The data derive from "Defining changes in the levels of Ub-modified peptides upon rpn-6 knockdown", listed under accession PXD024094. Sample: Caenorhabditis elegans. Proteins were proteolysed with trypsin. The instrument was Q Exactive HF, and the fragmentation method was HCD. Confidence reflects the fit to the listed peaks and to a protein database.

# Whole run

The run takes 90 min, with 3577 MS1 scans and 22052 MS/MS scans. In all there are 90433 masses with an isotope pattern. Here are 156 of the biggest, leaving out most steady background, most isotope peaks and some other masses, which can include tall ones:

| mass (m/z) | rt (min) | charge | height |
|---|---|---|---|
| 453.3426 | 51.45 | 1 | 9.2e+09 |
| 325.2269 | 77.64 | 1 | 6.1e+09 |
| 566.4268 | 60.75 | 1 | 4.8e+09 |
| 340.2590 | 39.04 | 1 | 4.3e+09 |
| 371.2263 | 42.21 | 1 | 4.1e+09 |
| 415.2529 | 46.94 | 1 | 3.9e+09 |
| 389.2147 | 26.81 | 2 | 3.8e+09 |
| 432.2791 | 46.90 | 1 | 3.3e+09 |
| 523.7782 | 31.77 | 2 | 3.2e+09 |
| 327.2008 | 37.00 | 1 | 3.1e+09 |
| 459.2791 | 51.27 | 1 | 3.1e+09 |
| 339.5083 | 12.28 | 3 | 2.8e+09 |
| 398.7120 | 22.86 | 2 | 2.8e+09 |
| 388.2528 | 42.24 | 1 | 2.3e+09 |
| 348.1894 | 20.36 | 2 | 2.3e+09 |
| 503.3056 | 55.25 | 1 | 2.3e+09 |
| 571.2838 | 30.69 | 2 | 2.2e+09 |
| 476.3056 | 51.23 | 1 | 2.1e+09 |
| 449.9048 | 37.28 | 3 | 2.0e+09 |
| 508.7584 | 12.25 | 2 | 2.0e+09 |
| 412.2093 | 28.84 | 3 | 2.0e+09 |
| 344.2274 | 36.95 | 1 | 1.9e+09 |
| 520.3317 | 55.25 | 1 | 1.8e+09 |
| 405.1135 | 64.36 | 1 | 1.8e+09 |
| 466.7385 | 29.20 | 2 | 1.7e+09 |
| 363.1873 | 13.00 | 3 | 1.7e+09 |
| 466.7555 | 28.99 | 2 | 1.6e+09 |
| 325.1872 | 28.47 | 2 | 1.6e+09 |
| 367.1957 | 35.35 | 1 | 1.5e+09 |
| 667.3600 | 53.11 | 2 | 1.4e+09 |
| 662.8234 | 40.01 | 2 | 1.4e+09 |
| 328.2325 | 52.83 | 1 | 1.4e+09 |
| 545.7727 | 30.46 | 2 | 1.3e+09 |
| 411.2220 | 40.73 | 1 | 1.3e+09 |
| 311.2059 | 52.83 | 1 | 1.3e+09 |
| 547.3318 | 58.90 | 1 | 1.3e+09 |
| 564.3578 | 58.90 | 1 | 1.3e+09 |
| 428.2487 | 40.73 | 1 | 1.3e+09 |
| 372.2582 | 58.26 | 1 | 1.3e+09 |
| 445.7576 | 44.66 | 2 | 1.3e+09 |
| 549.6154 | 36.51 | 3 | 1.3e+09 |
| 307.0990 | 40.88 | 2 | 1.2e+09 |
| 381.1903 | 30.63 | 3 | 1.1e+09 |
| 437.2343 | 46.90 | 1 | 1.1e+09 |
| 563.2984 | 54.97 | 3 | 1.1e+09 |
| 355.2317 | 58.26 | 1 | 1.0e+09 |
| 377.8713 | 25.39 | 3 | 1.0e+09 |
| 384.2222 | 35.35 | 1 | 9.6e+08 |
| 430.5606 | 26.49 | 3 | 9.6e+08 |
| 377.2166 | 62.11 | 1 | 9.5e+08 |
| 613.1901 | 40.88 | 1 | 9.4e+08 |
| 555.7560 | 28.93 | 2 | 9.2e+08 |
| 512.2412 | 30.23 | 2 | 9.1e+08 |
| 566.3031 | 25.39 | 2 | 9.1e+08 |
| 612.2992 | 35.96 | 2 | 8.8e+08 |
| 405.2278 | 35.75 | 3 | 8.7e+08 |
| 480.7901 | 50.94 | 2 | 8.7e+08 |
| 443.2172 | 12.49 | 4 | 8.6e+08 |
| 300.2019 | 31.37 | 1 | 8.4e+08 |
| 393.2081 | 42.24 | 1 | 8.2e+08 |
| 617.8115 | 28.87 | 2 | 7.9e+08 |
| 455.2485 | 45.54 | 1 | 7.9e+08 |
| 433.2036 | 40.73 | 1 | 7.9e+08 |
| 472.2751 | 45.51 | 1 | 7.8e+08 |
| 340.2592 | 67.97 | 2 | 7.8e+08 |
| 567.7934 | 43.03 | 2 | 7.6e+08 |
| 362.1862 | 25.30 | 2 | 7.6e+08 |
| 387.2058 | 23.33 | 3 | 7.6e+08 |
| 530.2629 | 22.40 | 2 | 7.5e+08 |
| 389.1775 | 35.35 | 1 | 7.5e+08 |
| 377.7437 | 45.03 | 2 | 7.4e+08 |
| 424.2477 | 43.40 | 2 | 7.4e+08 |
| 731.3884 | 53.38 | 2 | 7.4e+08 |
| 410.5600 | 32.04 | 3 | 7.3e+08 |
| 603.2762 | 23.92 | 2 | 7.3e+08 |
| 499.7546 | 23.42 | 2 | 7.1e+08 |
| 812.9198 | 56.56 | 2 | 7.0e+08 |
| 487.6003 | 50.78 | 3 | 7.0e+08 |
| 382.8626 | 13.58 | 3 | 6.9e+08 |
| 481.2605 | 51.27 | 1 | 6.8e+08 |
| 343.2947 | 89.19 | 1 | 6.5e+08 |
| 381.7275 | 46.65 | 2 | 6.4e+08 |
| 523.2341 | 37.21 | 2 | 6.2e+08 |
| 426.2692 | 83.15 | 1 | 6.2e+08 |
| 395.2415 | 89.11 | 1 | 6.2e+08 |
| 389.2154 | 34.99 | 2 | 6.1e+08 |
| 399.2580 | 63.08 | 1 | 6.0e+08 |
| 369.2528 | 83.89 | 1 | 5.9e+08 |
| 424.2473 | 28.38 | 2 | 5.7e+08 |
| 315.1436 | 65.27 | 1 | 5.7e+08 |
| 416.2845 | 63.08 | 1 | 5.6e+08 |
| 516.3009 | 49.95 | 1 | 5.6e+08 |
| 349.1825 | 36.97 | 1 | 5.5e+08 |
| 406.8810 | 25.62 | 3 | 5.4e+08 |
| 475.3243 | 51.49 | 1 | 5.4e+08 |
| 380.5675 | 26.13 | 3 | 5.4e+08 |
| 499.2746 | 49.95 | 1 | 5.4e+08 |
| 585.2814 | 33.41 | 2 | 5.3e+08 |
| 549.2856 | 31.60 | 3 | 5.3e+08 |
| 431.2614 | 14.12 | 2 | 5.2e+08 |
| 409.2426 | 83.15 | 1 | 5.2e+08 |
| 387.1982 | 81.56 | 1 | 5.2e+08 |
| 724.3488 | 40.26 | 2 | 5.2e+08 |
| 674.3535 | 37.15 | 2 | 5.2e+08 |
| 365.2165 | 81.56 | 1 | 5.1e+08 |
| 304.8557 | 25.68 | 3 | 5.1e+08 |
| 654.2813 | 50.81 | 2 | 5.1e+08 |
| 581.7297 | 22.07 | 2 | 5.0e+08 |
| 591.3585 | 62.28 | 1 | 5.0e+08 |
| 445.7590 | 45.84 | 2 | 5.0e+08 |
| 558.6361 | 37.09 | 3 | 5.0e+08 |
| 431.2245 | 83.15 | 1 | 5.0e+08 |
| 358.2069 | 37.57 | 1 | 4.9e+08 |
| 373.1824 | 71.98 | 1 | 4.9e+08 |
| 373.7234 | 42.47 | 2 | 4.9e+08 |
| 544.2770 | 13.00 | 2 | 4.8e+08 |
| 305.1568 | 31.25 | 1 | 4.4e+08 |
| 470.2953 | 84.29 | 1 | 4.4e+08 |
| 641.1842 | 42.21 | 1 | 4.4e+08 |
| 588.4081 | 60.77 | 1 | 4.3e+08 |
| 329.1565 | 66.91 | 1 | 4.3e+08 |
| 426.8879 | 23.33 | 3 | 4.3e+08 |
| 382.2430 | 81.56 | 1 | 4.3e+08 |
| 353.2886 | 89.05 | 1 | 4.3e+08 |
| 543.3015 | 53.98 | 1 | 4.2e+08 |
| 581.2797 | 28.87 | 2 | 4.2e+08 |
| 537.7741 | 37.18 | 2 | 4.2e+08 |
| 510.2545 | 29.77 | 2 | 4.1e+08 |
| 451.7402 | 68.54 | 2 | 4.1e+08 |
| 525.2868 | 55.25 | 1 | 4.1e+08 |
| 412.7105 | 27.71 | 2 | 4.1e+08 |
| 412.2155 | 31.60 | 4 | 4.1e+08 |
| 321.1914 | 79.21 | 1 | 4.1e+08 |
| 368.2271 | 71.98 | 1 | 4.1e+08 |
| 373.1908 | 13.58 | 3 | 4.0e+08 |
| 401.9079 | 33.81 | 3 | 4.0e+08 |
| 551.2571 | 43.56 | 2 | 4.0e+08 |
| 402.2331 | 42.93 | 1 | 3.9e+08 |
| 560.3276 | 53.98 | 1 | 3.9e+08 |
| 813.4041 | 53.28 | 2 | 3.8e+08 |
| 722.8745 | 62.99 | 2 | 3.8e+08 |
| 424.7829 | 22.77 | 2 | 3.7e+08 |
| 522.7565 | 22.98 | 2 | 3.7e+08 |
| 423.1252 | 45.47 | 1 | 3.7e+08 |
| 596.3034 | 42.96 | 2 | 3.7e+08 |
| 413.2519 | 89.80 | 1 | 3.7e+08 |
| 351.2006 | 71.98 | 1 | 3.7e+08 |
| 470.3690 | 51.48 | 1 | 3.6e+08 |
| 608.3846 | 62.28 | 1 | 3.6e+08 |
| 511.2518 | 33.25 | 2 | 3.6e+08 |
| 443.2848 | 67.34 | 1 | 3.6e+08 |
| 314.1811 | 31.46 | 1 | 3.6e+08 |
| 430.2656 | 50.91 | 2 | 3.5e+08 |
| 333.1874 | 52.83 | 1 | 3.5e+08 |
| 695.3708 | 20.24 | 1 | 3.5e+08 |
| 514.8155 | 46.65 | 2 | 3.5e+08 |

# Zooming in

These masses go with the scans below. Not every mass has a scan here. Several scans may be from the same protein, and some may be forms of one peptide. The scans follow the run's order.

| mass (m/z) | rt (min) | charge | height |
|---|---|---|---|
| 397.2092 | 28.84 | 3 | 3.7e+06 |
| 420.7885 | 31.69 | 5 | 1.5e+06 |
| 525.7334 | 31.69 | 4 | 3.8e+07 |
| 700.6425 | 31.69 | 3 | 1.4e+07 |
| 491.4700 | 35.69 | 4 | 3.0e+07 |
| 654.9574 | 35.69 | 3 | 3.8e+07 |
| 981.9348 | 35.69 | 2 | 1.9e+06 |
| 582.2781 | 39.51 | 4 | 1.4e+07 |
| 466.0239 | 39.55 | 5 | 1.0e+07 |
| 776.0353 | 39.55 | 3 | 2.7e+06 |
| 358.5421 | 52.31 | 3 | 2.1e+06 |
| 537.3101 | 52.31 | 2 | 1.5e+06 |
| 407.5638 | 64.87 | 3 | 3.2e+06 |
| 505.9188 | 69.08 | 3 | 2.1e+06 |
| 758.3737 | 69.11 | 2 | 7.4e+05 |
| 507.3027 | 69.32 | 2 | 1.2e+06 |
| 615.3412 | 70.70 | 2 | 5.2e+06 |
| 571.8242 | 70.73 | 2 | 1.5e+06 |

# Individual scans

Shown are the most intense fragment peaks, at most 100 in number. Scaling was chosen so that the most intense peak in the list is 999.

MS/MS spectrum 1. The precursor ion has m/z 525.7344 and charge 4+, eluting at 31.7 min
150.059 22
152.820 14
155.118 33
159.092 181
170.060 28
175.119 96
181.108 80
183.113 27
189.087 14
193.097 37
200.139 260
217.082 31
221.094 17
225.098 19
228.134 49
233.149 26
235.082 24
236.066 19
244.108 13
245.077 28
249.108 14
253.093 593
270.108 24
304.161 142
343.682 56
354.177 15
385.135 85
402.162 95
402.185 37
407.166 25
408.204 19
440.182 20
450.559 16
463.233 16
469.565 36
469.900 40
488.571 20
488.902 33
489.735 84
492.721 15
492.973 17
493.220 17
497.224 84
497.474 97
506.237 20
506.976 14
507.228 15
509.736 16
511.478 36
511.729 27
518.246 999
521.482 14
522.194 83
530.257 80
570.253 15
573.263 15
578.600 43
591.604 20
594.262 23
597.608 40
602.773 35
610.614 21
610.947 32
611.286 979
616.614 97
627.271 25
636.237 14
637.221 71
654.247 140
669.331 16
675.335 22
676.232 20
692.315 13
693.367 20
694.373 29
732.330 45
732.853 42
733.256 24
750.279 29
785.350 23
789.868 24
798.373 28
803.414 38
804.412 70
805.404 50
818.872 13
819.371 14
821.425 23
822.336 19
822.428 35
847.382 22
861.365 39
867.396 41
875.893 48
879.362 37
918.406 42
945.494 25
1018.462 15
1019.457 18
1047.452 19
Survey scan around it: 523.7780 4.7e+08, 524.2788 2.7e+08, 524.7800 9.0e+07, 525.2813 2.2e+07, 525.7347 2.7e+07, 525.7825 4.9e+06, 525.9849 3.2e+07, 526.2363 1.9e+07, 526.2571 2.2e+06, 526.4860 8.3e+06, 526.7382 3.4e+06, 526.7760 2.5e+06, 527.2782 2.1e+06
Best match: HDPGDDK[+114.0429]WGYERPEER
ID confidence: very strong, 99%
Fragment ions: 518.246: y(8)++, 611.286: y(9)++, 253.093: b(2)+, 159.092: imm(W), 304.161: y(2)+, 616.614: y(14)+++, 175.119: y(1)+, 385.135: int(DPGD), 489.735: y(7)++, 522.194: b(5)+, 530.257: y(4)+, 637.221: b(6)+, 343.682: y(5)++, 875.893: y(13)++, 879.362: b(7)+, 193.097: int(GY-CO), 602.773: y(9)-NH3++, 488.902: y(10)+++ isotope, 798.373: y(6)-NH3+, 627.271: int(PGDDK[+114.0429]), 407.166: b(4)+, 789.868: y(11)++, 235.082: b(2)-H2O+, 270.108: int(DPG), 847.382: y(12)++, 440.182: b(7)++, 488.571: y(10)+++, 506.237: int(GYER), 225.098: a(2)+, 408.204: y(6)++, 1019.457: y(8)-NH3+ isotope, 221.094: int(GY), 509.736: y(8)-NH3++, 669.331: y(5)-NH3+, 1018.462: y(8)-NH3+, 521.482: p-NH3++++, 244.108: int(WG)

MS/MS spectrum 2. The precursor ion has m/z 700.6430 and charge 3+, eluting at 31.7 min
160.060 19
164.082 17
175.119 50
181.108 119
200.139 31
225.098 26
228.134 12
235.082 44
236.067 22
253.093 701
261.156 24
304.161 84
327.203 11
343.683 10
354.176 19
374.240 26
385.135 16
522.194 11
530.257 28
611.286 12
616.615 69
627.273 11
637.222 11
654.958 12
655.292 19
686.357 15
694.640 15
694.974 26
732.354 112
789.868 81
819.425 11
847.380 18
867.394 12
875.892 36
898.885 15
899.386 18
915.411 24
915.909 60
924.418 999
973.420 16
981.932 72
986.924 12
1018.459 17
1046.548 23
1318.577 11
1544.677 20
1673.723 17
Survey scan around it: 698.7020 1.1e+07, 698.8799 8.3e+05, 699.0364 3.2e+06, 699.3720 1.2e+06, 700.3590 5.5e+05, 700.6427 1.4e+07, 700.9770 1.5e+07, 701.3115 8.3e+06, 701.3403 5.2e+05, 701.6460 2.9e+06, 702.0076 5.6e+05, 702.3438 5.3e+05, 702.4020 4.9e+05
The same neutral mass as scan 1, in a different charge state and at about the same time. Shared peaks include that scan's y(2)+, y(4)+, y(5)++, y(9)++, y(11)++, y(12)++, y(13)++ and y(14)+++.
Best match: HDPGDDK[+114.0429]WGYERPEER
ID confidence: very strong, 99%
Fragment ions: 924.418: y(14)++, 253.093: b(2)+, 732.354: y(10)++, 304.161: y(2)+, 789.868: y(11)++, 981.932: y(15)++, 616.615: y(14)+++, 915.909: y(14)-NH3++, 175.119: y(1)+, 235.082: b(2)-H2O+, 875.892: y(13)++, 530.257: y(4)+, 225.098: a(2)+, 694.974: p-NH3+++, 915.411: y(14)-H2O++, 655.292: y(15)+++ isotope, 899.386: b(14)++ isotope, 847.380: y(12)++, 1018.459: y(8)-NH3+, 385.135: int(DPGD), 973.420: y(15)-NH3++, 686.357: y(5)+, 694.640: p-H2O+++, 898.885: b(14)++, 611.286: y(9)++, 654.958: y(15)+++, 627.273: int(PGDDK[+114.0429]), 522.194: b(5)+, 637.222: b(6)+, 343.683: y(5)++

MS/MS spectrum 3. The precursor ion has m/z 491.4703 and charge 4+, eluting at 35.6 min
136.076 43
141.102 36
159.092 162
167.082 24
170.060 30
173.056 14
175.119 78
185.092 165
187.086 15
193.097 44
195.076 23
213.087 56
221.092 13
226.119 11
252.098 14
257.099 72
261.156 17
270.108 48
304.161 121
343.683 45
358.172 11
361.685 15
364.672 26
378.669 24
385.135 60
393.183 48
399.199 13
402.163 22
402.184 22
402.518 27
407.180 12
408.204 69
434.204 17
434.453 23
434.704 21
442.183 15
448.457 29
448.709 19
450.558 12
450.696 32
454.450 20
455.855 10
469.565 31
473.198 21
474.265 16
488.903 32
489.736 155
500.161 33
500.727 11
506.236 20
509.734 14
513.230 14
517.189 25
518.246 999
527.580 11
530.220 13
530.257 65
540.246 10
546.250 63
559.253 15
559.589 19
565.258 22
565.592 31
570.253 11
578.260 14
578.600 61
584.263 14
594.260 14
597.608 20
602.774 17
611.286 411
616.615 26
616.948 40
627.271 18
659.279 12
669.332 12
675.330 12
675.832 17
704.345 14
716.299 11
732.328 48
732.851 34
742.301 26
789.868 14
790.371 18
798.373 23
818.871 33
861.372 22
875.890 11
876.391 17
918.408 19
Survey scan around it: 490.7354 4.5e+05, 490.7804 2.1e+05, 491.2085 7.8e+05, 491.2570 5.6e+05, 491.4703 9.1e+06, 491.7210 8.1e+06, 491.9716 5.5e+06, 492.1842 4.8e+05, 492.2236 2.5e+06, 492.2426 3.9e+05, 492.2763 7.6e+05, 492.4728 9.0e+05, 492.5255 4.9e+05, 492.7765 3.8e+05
Relative to scan 2, the neutral mass is about 137.06 Da lighter. Shared peaks include scan 2's y(1)+, y(2)+, y(4)+, y(5)++, y(9)++, y(11)++, y(13)++ and y(14)+++. Moved by the same mass: that scan's b(5)+ to 385.135 (b(4)+ here), b(6)+ to 500.161 (b(5)+ here).
Best match: DPGDDK[+114.0429]WGYERPEER
ID confidence: very strong, 99%
Fragment ions: 518.246: y(8)++, 611.286: y(9)++, 185.092: a(2)+, 159.092: imm(W), 489.736: y(7)++, 304.161: y(2)+, 175.119: y(1)+, 408.204: y(6)++, 530.257: y(4)+, 385.135: b(4)+, 213.087: b(2)+, 270.108: b(3)+, 343.683: y(5)++, 193.097: int(GY-CO), 136.076: imm(Y), 616.948: y(14)+++ isotope, 500.161: b(5)+, 565.592: y(12)+++ isotope, 616.615: y(14)+++, 742.301: b(6)+, 798.373: y(6)-NH3+, 195.076: b(2)-H2O+, 565.258: y(12)+++, 473.198: int(DDK[+114.0429]), 506.236: int(GYER), 627.271: int(PGDDK[+114.0429]), 790.371: y(11)++ isotope, 602.774: y(9)-NH3++, 876.391: y(13)++ isotope, 509.734: y(8)-NH3++, 513.230: y(4)-NH3+, 789.868: y(11)++, 252.098: b(3)-H2O+, 584.263: y(13)+++, 173.056: int(GD), 221.092: int(GY), 530.220: int(GDDK[+114.0429]), 399.199: y(6)-H2O++, 669.332: y(5)-NH3+, 659.279: int(DDK[+114.0429]W), 875.890: y(13)++, 358.172: int(DK[+114.0429])

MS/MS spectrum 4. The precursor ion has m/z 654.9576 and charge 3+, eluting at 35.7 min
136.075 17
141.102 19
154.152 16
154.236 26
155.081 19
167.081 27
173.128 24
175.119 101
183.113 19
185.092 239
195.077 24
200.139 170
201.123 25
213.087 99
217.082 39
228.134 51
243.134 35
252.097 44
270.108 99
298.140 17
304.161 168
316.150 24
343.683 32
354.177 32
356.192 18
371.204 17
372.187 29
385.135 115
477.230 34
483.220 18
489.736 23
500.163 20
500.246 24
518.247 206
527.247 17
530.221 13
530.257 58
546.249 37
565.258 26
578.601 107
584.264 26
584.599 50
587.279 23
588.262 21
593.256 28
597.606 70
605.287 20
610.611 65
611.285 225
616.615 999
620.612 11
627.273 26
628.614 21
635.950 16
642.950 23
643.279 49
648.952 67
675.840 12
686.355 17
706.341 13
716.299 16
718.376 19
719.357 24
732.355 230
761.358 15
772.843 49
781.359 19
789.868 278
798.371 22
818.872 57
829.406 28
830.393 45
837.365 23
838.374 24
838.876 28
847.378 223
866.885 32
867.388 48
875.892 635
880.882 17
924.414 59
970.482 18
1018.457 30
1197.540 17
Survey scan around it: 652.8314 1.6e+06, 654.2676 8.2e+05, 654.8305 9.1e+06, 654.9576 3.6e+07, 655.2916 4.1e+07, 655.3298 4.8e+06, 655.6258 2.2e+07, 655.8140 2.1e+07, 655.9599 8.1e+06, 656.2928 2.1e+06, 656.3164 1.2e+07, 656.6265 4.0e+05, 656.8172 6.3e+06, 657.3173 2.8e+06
The same neutral mass as scan 3, at another charge and at about the same time. The peaks in common include scan 3's y(7)++, y(8)++, y(9)++, y(11)++, y(12)+++, y(13)++, y(13)+++ and y(14)+++.
Best match: DPGDDK[+114.0429]WGYERPEER
ID confidence: very strong, 99%
Fragment ions: 616.615: y(14)+++, 875.892: y(13)++, 789.868: y(11)++, 185.092: a(2)+, 732.355: y(10)++, 611.285: y(9)++, 847.378: y(12)++, 518.247: y(8)++, 304.161: y(2)+, 385.135: b(4)+, 175.119: y(1)+, 270.108: b(3)+, 213.087: b(2)+, 648.952: p-H2O+++, 924.414: y(14)++, 530.257: y(4)+, 584.599: y(13)+++ isotope, 867.388: y(13)-H2O++ isotope, 252.097: b(3)-H2O+, 343.683: y(5)++, 866.885: y(13)-H2O++, 1018.457: y(8)-NH3+, 838.876: y(12)-NH3++, 584.264: y(13)+++, 565.258: y(12)+++, 627.273: int(PGDDK[+114.0429]), 195.077: b(2)-H2O+, 838.374: y(12)-H2O++, 489.736: y(7)++, 798.371: y(6)-NH3+, 500.163: b(5)+, 781.359: y(11)-NH3++, 155.081: int(PG), 686.355: y(5)+, 136.075: imm(Y), 530.221: int(GDDK[+114.0429])

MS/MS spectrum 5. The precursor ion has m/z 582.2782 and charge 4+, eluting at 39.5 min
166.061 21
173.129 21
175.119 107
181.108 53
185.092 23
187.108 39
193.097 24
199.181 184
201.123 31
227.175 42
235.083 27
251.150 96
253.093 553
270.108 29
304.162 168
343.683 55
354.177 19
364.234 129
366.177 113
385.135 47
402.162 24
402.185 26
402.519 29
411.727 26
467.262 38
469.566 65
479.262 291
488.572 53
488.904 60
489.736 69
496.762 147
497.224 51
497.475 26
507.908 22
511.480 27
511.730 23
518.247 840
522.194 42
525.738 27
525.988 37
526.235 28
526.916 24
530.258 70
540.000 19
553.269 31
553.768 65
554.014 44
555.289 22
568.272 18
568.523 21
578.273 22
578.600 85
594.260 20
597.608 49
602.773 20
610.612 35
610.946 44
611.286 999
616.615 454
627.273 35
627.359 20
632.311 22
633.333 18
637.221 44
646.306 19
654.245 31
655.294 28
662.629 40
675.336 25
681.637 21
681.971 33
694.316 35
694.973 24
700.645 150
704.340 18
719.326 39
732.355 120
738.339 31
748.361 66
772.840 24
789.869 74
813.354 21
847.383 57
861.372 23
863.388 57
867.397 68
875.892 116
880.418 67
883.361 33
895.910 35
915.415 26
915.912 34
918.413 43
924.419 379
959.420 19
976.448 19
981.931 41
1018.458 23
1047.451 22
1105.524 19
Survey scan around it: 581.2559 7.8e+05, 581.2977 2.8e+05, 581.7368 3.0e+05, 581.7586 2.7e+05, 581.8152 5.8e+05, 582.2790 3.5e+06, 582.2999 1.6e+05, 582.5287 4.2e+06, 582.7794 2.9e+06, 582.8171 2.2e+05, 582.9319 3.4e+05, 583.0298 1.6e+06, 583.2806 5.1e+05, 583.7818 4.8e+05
Relative to scan 1, the neutral mass is about 226.18 Da heavier. Recurring here: scan 1's y(7)++, y(8)++, y(9)++, y(10)+++, y(11)++, y(12)++, y(13)++ and y(14)+++. Moved by the same mass: that scan's b(2)+ to 479.262 (b(4)+ here), b(4)+ to 633.333 (b(6)+ here), b(5)+ to 748.361 (b(7)+ here), b(6)+ to 863.388 (b(8)+ here), b(7)+ to 1105.524 (b(9)+ here).
Best match: ILHDPGDDK[+114.0429]WGYERPEER
ID confidence: very strong, 99%
Fragment ions: 611.286: y(9)++, 518.247: y(8)++, 253.093: int(HD), 616.615: y(14)+++, 924.419: y(14)++, 479.262: b(4)+, 199.181: a(2)+, 304.162: y(2)+, 700.645: y(16)+++, 364.234: b(3)+, 732.355: y(10)++, 875.892: y(13)++, 366.177: int(LHD), 175.119: y(1)+, 251.150: int(LH), 789.869: y(11)++, 530.258: y(4)+, 489.736: y(7)++, 748.361: b(7)+, 488.904: y(10)+++ isotope, 863.388: b(8)+, 847.383: y(12)++, 343.683: y(5)++, 488.572: y(10)+++, 385.135: int(DPGD), 227.175: b(2)+, 981.931: y(15)++, 525.988: y(16)++++ isotope, 627.273: int(PGDDK[+114.0429]), 915.912: y(14)-NH3++, 553.269: b(9)++, 738.339: y(17)+++, 270.108: int(DPG), 526.235: y(16)++++ 2nd isotope, 525.738: y(16)++++, 915.415: y(14)-H2O++, 526.916: y(11)+++, 1018.458: y(8)-NH3+, 813.354: int(PGDDK[+114.0429]W), 602.773: y(9)-NH3++, 646.306: b(10)++, 1105.524: b(9)+, 633.333: b(6)+

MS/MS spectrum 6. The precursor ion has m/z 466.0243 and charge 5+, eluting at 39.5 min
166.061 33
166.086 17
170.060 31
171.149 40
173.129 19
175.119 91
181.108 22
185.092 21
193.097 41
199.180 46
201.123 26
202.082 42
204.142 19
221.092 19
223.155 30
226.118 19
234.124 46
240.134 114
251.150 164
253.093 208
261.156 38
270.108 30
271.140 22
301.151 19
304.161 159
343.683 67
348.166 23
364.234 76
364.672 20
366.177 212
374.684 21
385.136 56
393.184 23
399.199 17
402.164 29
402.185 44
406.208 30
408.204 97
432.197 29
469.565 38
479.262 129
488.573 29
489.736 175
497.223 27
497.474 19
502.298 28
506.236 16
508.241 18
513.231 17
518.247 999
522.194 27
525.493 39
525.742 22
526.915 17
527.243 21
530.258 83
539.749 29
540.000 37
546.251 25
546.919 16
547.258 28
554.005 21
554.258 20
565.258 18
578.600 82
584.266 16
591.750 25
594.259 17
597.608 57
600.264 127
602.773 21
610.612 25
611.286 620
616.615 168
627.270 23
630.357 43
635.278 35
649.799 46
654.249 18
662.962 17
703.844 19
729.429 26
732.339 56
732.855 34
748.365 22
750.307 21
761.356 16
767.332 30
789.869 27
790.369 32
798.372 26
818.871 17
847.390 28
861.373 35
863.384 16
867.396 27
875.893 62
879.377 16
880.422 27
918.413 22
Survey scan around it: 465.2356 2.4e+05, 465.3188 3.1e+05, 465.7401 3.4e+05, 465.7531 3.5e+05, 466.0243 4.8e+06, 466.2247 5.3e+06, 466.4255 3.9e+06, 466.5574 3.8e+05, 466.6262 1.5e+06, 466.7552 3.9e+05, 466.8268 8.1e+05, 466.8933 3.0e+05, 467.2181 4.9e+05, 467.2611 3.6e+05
Same neutral mass as scan 5, at another charge and at about the same time. Recurring here: scan 5's y(8)++, y(9)++, y(10)+++, y(11)++, y(11)+++, y(12)++, y(13)++ and y(14)+++.
Best match: ILHDPGDDK[+114.0429]WGYERPEER
ID confidence: strong, 95%
Fragment ions: 518.247: y(8)++, 611.286: y(9)++, 366.177: int(LHD), 253.093: int(HD), 489.736: y(7)++, 616.615: y(14)+++, 251.150: int(LH), 304.161: y(2)+, 479.262: b(4)+, 240.134: b(4)++, 408.204: y(6)++, 175.119: y(1)+, 530.258: y(4)+, 364.234: b(3)+, 343.683: y(5)++, 875.893: y(13)++, 385.136: int(DPGD), 199.180: a(2)+, 193.097: int(GY-CO), 790.369: y(11)++ isotope, 223.155: int(LH-CO), 270.108: int(DPG), 488.573: y(10)+++, 432.197: b(8)++, 847.390: y(12)++, 789.869: y(11)++, 798.372: y(6)-NH3+, 627.270: int(PGDDK[+114.0429]), 748.365: b(7)+, 374.684: b(7)++, 602.773: y(9)-NH3++, 221.092: int(GY), 565.258: y(12)+++, 513.231: y(4)-NH3+, 526.915: y(11)+++, 399.199: y(6)-H2O++, 584.266: y(13)+++, 506.236: int(GYER), 863.384: b(8)+

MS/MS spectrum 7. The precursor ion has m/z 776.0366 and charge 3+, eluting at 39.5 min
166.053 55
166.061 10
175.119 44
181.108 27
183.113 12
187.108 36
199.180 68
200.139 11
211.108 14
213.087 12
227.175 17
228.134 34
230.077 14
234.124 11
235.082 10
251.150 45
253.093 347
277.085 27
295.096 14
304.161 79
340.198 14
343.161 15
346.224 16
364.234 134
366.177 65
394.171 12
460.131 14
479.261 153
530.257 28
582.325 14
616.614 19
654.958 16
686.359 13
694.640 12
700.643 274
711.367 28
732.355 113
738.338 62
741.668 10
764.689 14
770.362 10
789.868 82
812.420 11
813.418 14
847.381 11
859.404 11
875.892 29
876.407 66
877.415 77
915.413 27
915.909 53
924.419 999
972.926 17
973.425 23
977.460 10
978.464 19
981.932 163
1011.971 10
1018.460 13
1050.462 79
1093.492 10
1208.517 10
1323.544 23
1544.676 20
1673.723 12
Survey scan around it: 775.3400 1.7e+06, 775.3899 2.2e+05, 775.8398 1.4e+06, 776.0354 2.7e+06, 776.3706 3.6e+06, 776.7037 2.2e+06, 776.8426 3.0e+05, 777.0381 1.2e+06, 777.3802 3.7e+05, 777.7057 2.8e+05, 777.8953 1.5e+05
The same neutral mass as scan 6, in a different charge state and at about the same time. Recurring here: that scan's b(3)+, b(4)+, y(1)+, y(2)+, y(4)+, y(11)++, y(12)++ and y(13)++.
Best match: ILHDPGDDK[+114.0429]WGYERPEER
ID confidence: very strong, 99%
Fragment ions: 924.419: y(14)++, 253.093: int(HD), 700.643: y(16)+++, 981.932: y(15)++, 479.261: b(4)+, 364.234: b(3)+, 732.355: y(10)++, 789.868: y(11)++, 1050.462: y(16)++, 304.161: y(2)+, 199.180: a(2)+, 366.177: int(LHD), 738.338: y(17)+++, 915.909: y(14)-NH3++, 251.150: int(LH), 175.119: y(1)+, 875.892: y(13)++, 530.257: y(4)+, 915.413: y(14)-H2O++, 973.425: y(15)-NH3++, 978.464: y(7)+, 227.175: b(2)+, 972.926: y(15)-H2O++, 346.224: b(3)-H2O+, 654.958: y(15)+++, 686.359: y(5)+, 1018.460: y(8)-NH3+, 213.087: int(DP), 847.381: y(12)++, 1011.971: b(16)++, 770.362: p-NH3+++

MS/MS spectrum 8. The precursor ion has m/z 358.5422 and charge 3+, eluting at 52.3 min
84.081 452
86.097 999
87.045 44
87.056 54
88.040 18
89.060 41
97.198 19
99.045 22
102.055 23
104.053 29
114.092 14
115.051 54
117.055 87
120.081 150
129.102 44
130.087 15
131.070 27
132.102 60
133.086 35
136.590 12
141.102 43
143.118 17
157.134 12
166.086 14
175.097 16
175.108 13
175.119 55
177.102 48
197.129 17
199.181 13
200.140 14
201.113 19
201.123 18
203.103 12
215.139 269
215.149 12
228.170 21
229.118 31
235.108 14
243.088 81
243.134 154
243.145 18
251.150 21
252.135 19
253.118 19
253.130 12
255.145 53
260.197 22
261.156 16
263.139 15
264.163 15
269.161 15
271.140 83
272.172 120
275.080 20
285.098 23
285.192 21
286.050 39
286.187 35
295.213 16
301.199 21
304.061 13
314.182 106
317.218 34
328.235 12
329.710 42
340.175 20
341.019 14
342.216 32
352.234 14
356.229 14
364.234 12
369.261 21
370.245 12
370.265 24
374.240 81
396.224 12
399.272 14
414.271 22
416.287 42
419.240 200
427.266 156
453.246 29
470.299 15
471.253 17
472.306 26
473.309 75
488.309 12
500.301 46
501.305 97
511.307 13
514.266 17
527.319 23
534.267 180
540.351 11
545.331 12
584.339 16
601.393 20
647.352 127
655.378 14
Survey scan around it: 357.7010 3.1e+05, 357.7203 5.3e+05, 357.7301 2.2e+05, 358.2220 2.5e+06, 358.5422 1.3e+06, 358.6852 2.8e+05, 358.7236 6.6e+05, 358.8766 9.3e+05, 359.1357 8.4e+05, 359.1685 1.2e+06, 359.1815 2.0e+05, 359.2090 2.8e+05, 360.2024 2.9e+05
Best match: K[+114.0429]AILDFPR
ID confidence: very strong, 99%
Fragment ions: 86.097: imm(L/I), 419.240: y(3)+, 534.267: y(4)+, 427.266: b(3)+, 120.081: imm(F), 647.352: y(5)+, 272.172: y(2)+, 314.182: b(2)+, 175.119: y(1)+, 255.145: y(2)-NH3+, 286.187: a(2)+, 229.118: int(LD), 201.123: int(LD-CO), 88.040: imm(D), 399.272: a(3)+, 655.378: b(5)+, 136.590: y(2)++, 215.149: a(1)+, 540.351: b(4)+

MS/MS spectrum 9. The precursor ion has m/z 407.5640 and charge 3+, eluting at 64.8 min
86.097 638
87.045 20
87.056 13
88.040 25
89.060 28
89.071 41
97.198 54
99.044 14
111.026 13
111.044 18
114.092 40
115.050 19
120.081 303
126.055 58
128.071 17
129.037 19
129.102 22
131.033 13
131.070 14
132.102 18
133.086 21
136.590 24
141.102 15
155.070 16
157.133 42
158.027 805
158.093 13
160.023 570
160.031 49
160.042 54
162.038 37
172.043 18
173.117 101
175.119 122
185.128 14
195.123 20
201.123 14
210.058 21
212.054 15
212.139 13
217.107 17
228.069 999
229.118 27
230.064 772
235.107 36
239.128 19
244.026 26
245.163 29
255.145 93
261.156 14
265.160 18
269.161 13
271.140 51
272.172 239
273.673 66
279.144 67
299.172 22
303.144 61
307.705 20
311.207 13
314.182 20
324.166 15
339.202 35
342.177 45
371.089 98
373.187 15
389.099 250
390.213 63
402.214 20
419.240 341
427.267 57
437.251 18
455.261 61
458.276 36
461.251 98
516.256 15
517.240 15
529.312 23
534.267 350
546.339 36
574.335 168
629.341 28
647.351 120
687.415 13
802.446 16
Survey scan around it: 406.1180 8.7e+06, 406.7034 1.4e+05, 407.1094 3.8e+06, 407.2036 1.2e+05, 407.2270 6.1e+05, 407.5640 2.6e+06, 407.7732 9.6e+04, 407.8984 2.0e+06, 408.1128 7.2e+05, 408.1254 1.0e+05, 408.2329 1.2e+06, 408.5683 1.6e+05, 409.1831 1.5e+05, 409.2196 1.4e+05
Against scan 8, this peptide measures about 147.07 Da heavier. Recurring here: scan 8's y(1)+, y(2)+, y(2)++, y(3)+, y(4)+ and y(5)+. Moved by the same mass: that scan's b(2)+ to 461.251 (b(3)+ here), b(3)+ to 574.335 (b(4)+ here), b(4)+ to 687.415 (b(5)+ here), b(5)+ to 802.446 (b(6)+ here).
Best match: FK[+114.0429]AILDFPR
ID confidence: very strong, 99%
Fragment ions: 86.097: imm(L/I), 534.267: y(4)+, 419.240: y(3)+, 120.081: imm(F), 272.172: y(2)+, 574.335: b(4)+, 175.119: y(1)+, 647.351: y(5)+, 461.251: b(3)+, 255.145: y(2)-NH3+, 390.213: b(2)+, 427.267: int(K[+114.0429]AI), 546.339: a(4)+, 629.341: y(5)-H2O+, 88.040: imm(D), 136.590: y(2)++, 402.214: y(3)-NH3+, 802.446: b(6)+, 517.240: y(4)-NH3+, 516.256: y(4)-H2O+, 373.187: b(2)-NH3+, 687.415: b(5)+, 158.093: y(1)-NH3+

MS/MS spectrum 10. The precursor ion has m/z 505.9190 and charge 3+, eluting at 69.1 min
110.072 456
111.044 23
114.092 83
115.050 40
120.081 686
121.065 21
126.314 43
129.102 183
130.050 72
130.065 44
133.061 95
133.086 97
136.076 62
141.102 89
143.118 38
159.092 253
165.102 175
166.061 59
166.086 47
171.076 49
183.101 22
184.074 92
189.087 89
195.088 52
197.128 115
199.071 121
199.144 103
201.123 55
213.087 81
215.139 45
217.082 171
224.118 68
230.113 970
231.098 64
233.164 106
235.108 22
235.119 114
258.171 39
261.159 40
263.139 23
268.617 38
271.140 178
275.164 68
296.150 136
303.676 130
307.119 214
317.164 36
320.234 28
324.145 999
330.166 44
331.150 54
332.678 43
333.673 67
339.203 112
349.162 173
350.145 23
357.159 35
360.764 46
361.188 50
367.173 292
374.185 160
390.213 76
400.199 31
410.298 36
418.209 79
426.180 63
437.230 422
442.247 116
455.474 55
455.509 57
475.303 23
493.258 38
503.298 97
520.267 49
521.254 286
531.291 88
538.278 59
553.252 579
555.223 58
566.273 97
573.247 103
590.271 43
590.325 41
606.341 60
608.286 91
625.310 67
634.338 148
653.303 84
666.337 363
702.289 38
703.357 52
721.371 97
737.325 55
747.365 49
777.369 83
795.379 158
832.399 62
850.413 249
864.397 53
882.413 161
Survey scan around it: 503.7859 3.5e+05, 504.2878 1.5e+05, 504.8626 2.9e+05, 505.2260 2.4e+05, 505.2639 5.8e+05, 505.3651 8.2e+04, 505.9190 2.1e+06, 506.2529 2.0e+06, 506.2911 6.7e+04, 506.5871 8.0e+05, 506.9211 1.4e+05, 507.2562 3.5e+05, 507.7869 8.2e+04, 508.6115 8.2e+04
Best match: MK[+114.0429]FISEIWHPN
ID confidence: very strong, 99%
Fragment ions: 324.145: int(WH), 230.113: y(2)+, 120.081: imm(F), 553.252: y(4)+, 110.072: imm(H), 437.230: int(IWH), 666.337: y(5)+, 367.173: y(3)+, 521.254: b(3)+, 159.092: imm(W), 850.413: b(6)+, 349.162: y(3)-H2O+, 217.082: int(SE), 882.413: y(7)+, 374.185: b(2)+, 795.379: y(6)+, 634.338: b(4)+, 296.150: int(WH-CO), 199.071: int(SE-H2O), 235.119: int(HP), 233.164: int(FI-CO), 721.371: b(5)+, 566.273: int(EIWH), 503.298: int(K[+114.0429]FI), 133.061: y(1)+, 189.087: int(SE-CO), 777.369: y(6)-H2O+, 213.087: y(2)-NH3+, 390.213: int(K[+114.0429]F), 333.673: y(5)++, 832.399: b(6)-H2O+, 606.341: a(4)+, 201.123: int(IS), 864.397: y(7)-H2O+, 703.357: b(5)-H2O+, 361.188: b(5)++, 330.166: int(ISE), 115.050: y(1)-H2O+, 261.159: int(FI), 493.258: a(3)+, 268.617: y(4)-NH3++, 357.159: b(2)-NH3+, 350.145: y(3)-NH3+

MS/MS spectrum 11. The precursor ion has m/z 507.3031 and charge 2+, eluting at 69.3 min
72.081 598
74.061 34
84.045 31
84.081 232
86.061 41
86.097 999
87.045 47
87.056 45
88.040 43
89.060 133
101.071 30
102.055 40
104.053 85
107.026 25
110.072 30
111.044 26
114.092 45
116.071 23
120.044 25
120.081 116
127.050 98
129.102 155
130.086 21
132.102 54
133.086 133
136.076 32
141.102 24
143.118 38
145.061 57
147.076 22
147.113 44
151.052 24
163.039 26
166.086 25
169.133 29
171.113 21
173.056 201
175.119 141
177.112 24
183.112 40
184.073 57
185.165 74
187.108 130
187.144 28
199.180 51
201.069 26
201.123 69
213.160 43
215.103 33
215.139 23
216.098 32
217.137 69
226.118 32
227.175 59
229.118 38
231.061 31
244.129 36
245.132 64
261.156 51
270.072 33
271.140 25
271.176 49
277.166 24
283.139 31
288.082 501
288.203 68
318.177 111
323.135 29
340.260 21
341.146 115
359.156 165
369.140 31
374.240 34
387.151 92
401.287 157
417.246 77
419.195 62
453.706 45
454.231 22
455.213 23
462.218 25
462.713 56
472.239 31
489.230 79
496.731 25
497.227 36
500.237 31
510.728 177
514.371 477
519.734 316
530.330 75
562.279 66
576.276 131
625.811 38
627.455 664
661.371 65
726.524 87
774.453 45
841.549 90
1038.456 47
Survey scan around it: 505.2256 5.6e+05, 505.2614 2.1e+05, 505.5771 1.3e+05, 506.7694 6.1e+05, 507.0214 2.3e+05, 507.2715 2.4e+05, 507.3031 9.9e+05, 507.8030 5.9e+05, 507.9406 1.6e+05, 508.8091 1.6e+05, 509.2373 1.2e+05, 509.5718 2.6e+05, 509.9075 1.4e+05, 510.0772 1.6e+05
Best match: GDDVIIILR
ID confidence: very strong, 99%
Fragment ions: 86.097: imm(L/I), 627.455: y(5)+, 72.081: imm(V), 288.082: b(3)+, 514.371: y(4)+, 173.056: b(2)+, 359.156: a(4)+, 401.287: y(3)+, 175.119: y(1)+, 187.108: int(DV-CO), 387.151: b(4)+, 841.549: y(7)+, 726.524: y(6)+, 185.165: int(VI-CO), 288.203: y(2)+, 227.175: int(II), 145.061: a(2)+, 199.180: int(II-CO), 271.176: y(2)-NH3+, 88.040: imm(D), 213.160: int(VI), 215.103: int(DV), 270.072: b(3)-H2O+, 231.061: int(DD), 472.239: a(5)+, 500.237: b(5)+, 369.140: b(4)-H2O+, 340.260: int(III)

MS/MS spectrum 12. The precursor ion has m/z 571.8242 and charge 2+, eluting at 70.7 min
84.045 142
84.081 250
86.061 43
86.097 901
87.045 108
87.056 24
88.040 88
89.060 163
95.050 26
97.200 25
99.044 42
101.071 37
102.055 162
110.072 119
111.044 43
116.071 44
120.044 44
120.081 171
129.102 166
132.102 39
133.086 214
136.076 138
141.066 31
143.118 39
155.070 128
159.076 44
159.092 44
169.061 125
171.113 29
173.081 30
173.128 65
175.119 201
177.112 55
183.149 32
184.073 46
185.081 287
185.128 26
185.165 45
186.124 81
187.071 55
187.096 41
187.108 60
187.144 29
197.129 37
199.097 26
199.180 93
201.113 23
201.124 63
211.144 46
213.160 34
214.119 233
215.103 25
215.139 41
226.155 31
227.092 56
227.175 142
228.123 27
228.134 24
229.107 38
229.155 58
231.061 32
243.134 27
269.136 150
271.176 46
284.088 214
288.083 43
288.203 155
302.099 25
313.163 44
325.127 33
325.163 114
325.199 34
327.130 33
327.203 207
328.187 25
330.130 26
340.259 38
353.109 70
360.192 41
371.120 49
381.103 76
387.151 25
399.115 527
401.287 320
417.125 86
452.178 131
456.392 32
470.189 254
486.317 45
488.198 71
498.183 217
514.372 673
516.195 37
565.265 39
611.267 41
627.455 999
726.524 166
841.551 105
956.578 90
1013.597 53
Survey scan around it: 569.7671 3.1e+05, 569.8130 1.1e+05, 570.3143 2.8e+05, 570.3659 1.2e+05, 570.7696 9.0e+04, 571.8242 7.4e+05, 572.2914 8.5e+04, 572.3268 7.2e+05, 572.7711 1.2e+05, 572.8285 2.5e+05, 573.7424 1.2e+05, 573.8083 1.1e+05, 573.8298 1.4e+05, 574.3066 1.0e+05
Compared with scan 11, the neutral mass is about 129.04 Da heavier. The peaks in common include scan 11's y(1)+, y(2)+, y(3)+, y(4)+, y(5)+, y(6)+ and y(7)+. Shifted by that mass: that scan's b(2)+ to 302.099 (b(3)+ here), b(3)+ to 417.125 (b(4)+ here), b(4)+ to 516.195 (b(5)+ here).
Best match: EGDDVIIILR
ID confidence: very strong, 99%
Fragment ions: 627.455: y(5)+, 86.097: imm(L/I), 514.372: y(4)+, 399.115: b(4)-H2O+, 401.287: y(3)+, 498.183: b(5)-H2O+, 284.088: b(3)-H2O+, 175.119: y(1)+, 726.524: y(6)+, 102.055: a(1)+, 288.203: y(2)+, 84.045: imm(E-H2O), 227.175: int(II), 169.061: b(2)-H2O+, 841.551: y(7)+, 199.180: int(II-CO), 956.578: y(8)+, 88.040: imm(D), 417.125: b(4)+, 488.198: a(5)+, 187.108: int(DV-CO), 187.071: b(2)+, 1013.597: y(9)+, 271.176: y(2)-NH3+, 185.165: int(VI-CO), 159.076: a(2)+, 288.083: int(GDD), 611.267: b(6)-H2O+, 340.259: int(III), 516.195: b(5)+, 213.160: int(VI), 231.061: int(DD), 330.130: int(DDV), 215.103: int(DV), 328.187: int(DVI), 387.151: int(GDDV), 302.099: b(3)+

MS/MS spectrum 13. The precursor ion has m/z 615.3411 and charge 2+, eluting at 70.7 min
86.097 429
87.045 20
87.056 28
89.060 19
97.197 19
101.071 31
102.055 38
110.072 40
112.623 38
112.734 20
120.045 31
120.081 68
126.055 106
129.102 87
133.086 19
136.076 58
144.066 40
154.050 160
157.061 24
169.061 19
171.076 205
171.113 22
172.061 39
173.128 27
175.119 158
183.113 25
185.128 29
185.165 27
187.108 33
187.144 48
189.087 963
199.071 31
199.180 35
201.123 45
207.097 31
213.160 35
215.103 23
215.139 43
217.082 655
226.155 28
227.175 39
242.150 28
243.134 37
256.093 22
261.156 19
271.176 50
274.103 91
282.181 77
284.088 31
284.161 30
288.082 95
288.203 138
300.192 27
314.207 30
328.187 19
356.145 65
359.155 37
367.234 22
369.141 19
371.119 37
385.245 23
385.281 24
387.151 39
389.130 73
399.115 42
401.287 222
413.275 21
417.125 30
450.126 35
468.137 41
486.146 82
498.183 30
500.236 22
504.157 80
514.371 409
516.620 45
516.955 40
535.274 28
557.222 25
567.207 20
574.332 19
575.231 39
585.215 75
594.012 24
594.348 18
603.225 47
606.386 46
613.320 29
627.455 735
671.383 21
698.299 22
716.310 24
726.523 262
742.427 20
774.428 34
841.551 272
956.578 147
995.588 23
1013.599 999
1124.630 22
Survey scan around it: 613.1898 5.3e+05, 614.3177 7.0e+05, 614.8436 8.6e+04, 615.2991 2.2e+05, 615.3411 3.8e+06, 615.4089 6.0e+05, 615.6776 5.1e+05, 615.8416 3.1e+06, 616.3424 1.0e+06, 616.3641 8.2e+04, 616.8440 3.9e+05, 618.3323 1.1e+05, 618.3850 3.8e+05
Compared with scan 12, this peptide measures about 87.03 Da heavier. Shared peaks include scan 12's y(2)+, y(3)+, y(4)+, y(5)+, y(6)+, y(7)+, y(8)+ and y(9)+. Moved by the same mass: that scan's b(2)+ to 274.103 (b(3)+ here), b(3)+ to 389.130 (b(4)+ here), b(4)+ to 504.157 (b(5)+ here), b(5)+ to 603.225 (b(6)+ here).
Best match: SEGDDVIIILR
ID confidence: very strong, 99%
Fragment ions: 1013.599: y(9)+, 189.087: a(2)+, 627.455: y(5)+, 217.082: b(2)+, 86.097: imm(L/I), 514.371: y(4)+, 841.551: y(7)+, 726.523: y(6)+, 401.287: y(3)+, 175.119: y(1)+, 956.578: y(8)+, 288.203: y(2)+, 288.082: int(GDD), 274.103: b(3)+, 486.146: b(5)-H2O+, 504.157: b(5)+, 585.215: b(6)-H2O+, 389.130: b(4)+, 271.176: y(2)-NH3+, 603.225: b(6)+, 387.151: int(GDDV), 575.231: a(6)+, 227.175: int(II), 102.055: imm(E), 371.119: b(4)-H2O+, 213.160: int(VI), 199.180: int(II-CO), 187.108: int(DV-CO), 199.071: b(2)-H2O+, 417.125: int(EGDD), 185.165: int(VI-CO), 716.310: b(7)+, 215.103: int(DV), 995.588: y(9)-H2O+, 256.093: b(3)-H2O+, 1124.630: y(10)-H2O+, 698.299: b(7)-H2O+, 328.187: int(DVI)

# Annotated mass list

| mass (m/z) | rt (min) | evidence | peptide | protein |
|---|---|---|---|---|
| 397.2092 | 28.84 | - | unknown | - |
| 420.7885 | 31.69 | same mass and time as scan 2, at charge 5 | HDPGDDK[+114.0429]WGYERPEER | ubc-7 |
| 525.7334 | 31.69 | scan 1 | HDPGDDK[+114.0429]WGYERPEER | ubc-7 |
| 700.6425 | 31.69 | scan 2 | HDPGDDK[+114.0429]WGYERPEER | ubc-7 |
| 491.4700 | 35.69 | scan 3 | DPGDDK[+114.0429]WGYERPEER | ubc-7 |
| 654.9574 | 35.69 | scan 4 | DPGDDK[+114.0429]WGYERPEER | ubc-7 |
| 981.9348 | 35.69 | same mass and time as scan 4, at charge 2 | DPGDDK[+114.0429]WGYERPEER | ubc-7 |
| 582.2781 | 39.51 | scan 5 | ILHDPGDDK[+114.0429]WGYERPEER | ubc-7 |
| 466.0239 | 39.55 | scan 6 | ILHDPGDDK[+114.0429]WGYERPEER | ubc-7 |
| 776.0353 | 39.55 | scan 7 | ILHDPGDDK[+114.0429]WGYERPEER | ubc-7 |
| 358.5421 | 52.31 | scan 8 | K[+114.0429]AILDFPR | ubc-7 |
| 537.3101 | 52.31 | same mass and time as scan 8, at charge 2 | K[+114.0429]AILDFPR | ubc-7 |
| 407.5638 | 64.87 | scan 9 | FK[+114.0429]AILDFPR | ubc-7 |
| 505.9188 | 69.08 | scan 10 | MK[+114.0429]FISEIWHPN | ubc-7 |
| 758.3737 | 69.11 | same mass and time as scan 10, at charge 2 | MK[+114.0429]FISEIWHPN | ubc-7 |
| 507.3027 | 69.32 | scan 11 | GDDVIIILR | nas-37 |
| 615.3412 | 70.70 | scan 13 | SEGDDVIIILR | nas-37 |
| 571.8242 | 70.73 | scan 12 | EGDDVIIILR | nas-37 |

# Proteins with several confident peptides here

- Scans 1, 2, 3, 4, 5, 6, 7, 8, 9 and 10: 6 peptides of Probable ubiquitin-conjugating enzyme E2 7 (ubc-7, P34477). These scans cover residues 53-61, 70-80 and 91-108 of its 164 residues.
- Scans 11, 12 and 13: 3 peptides of Zinc metalloproteinase nas-37 (nas-37, Q93243). These scans cover residues 429-439 of its 765 residues.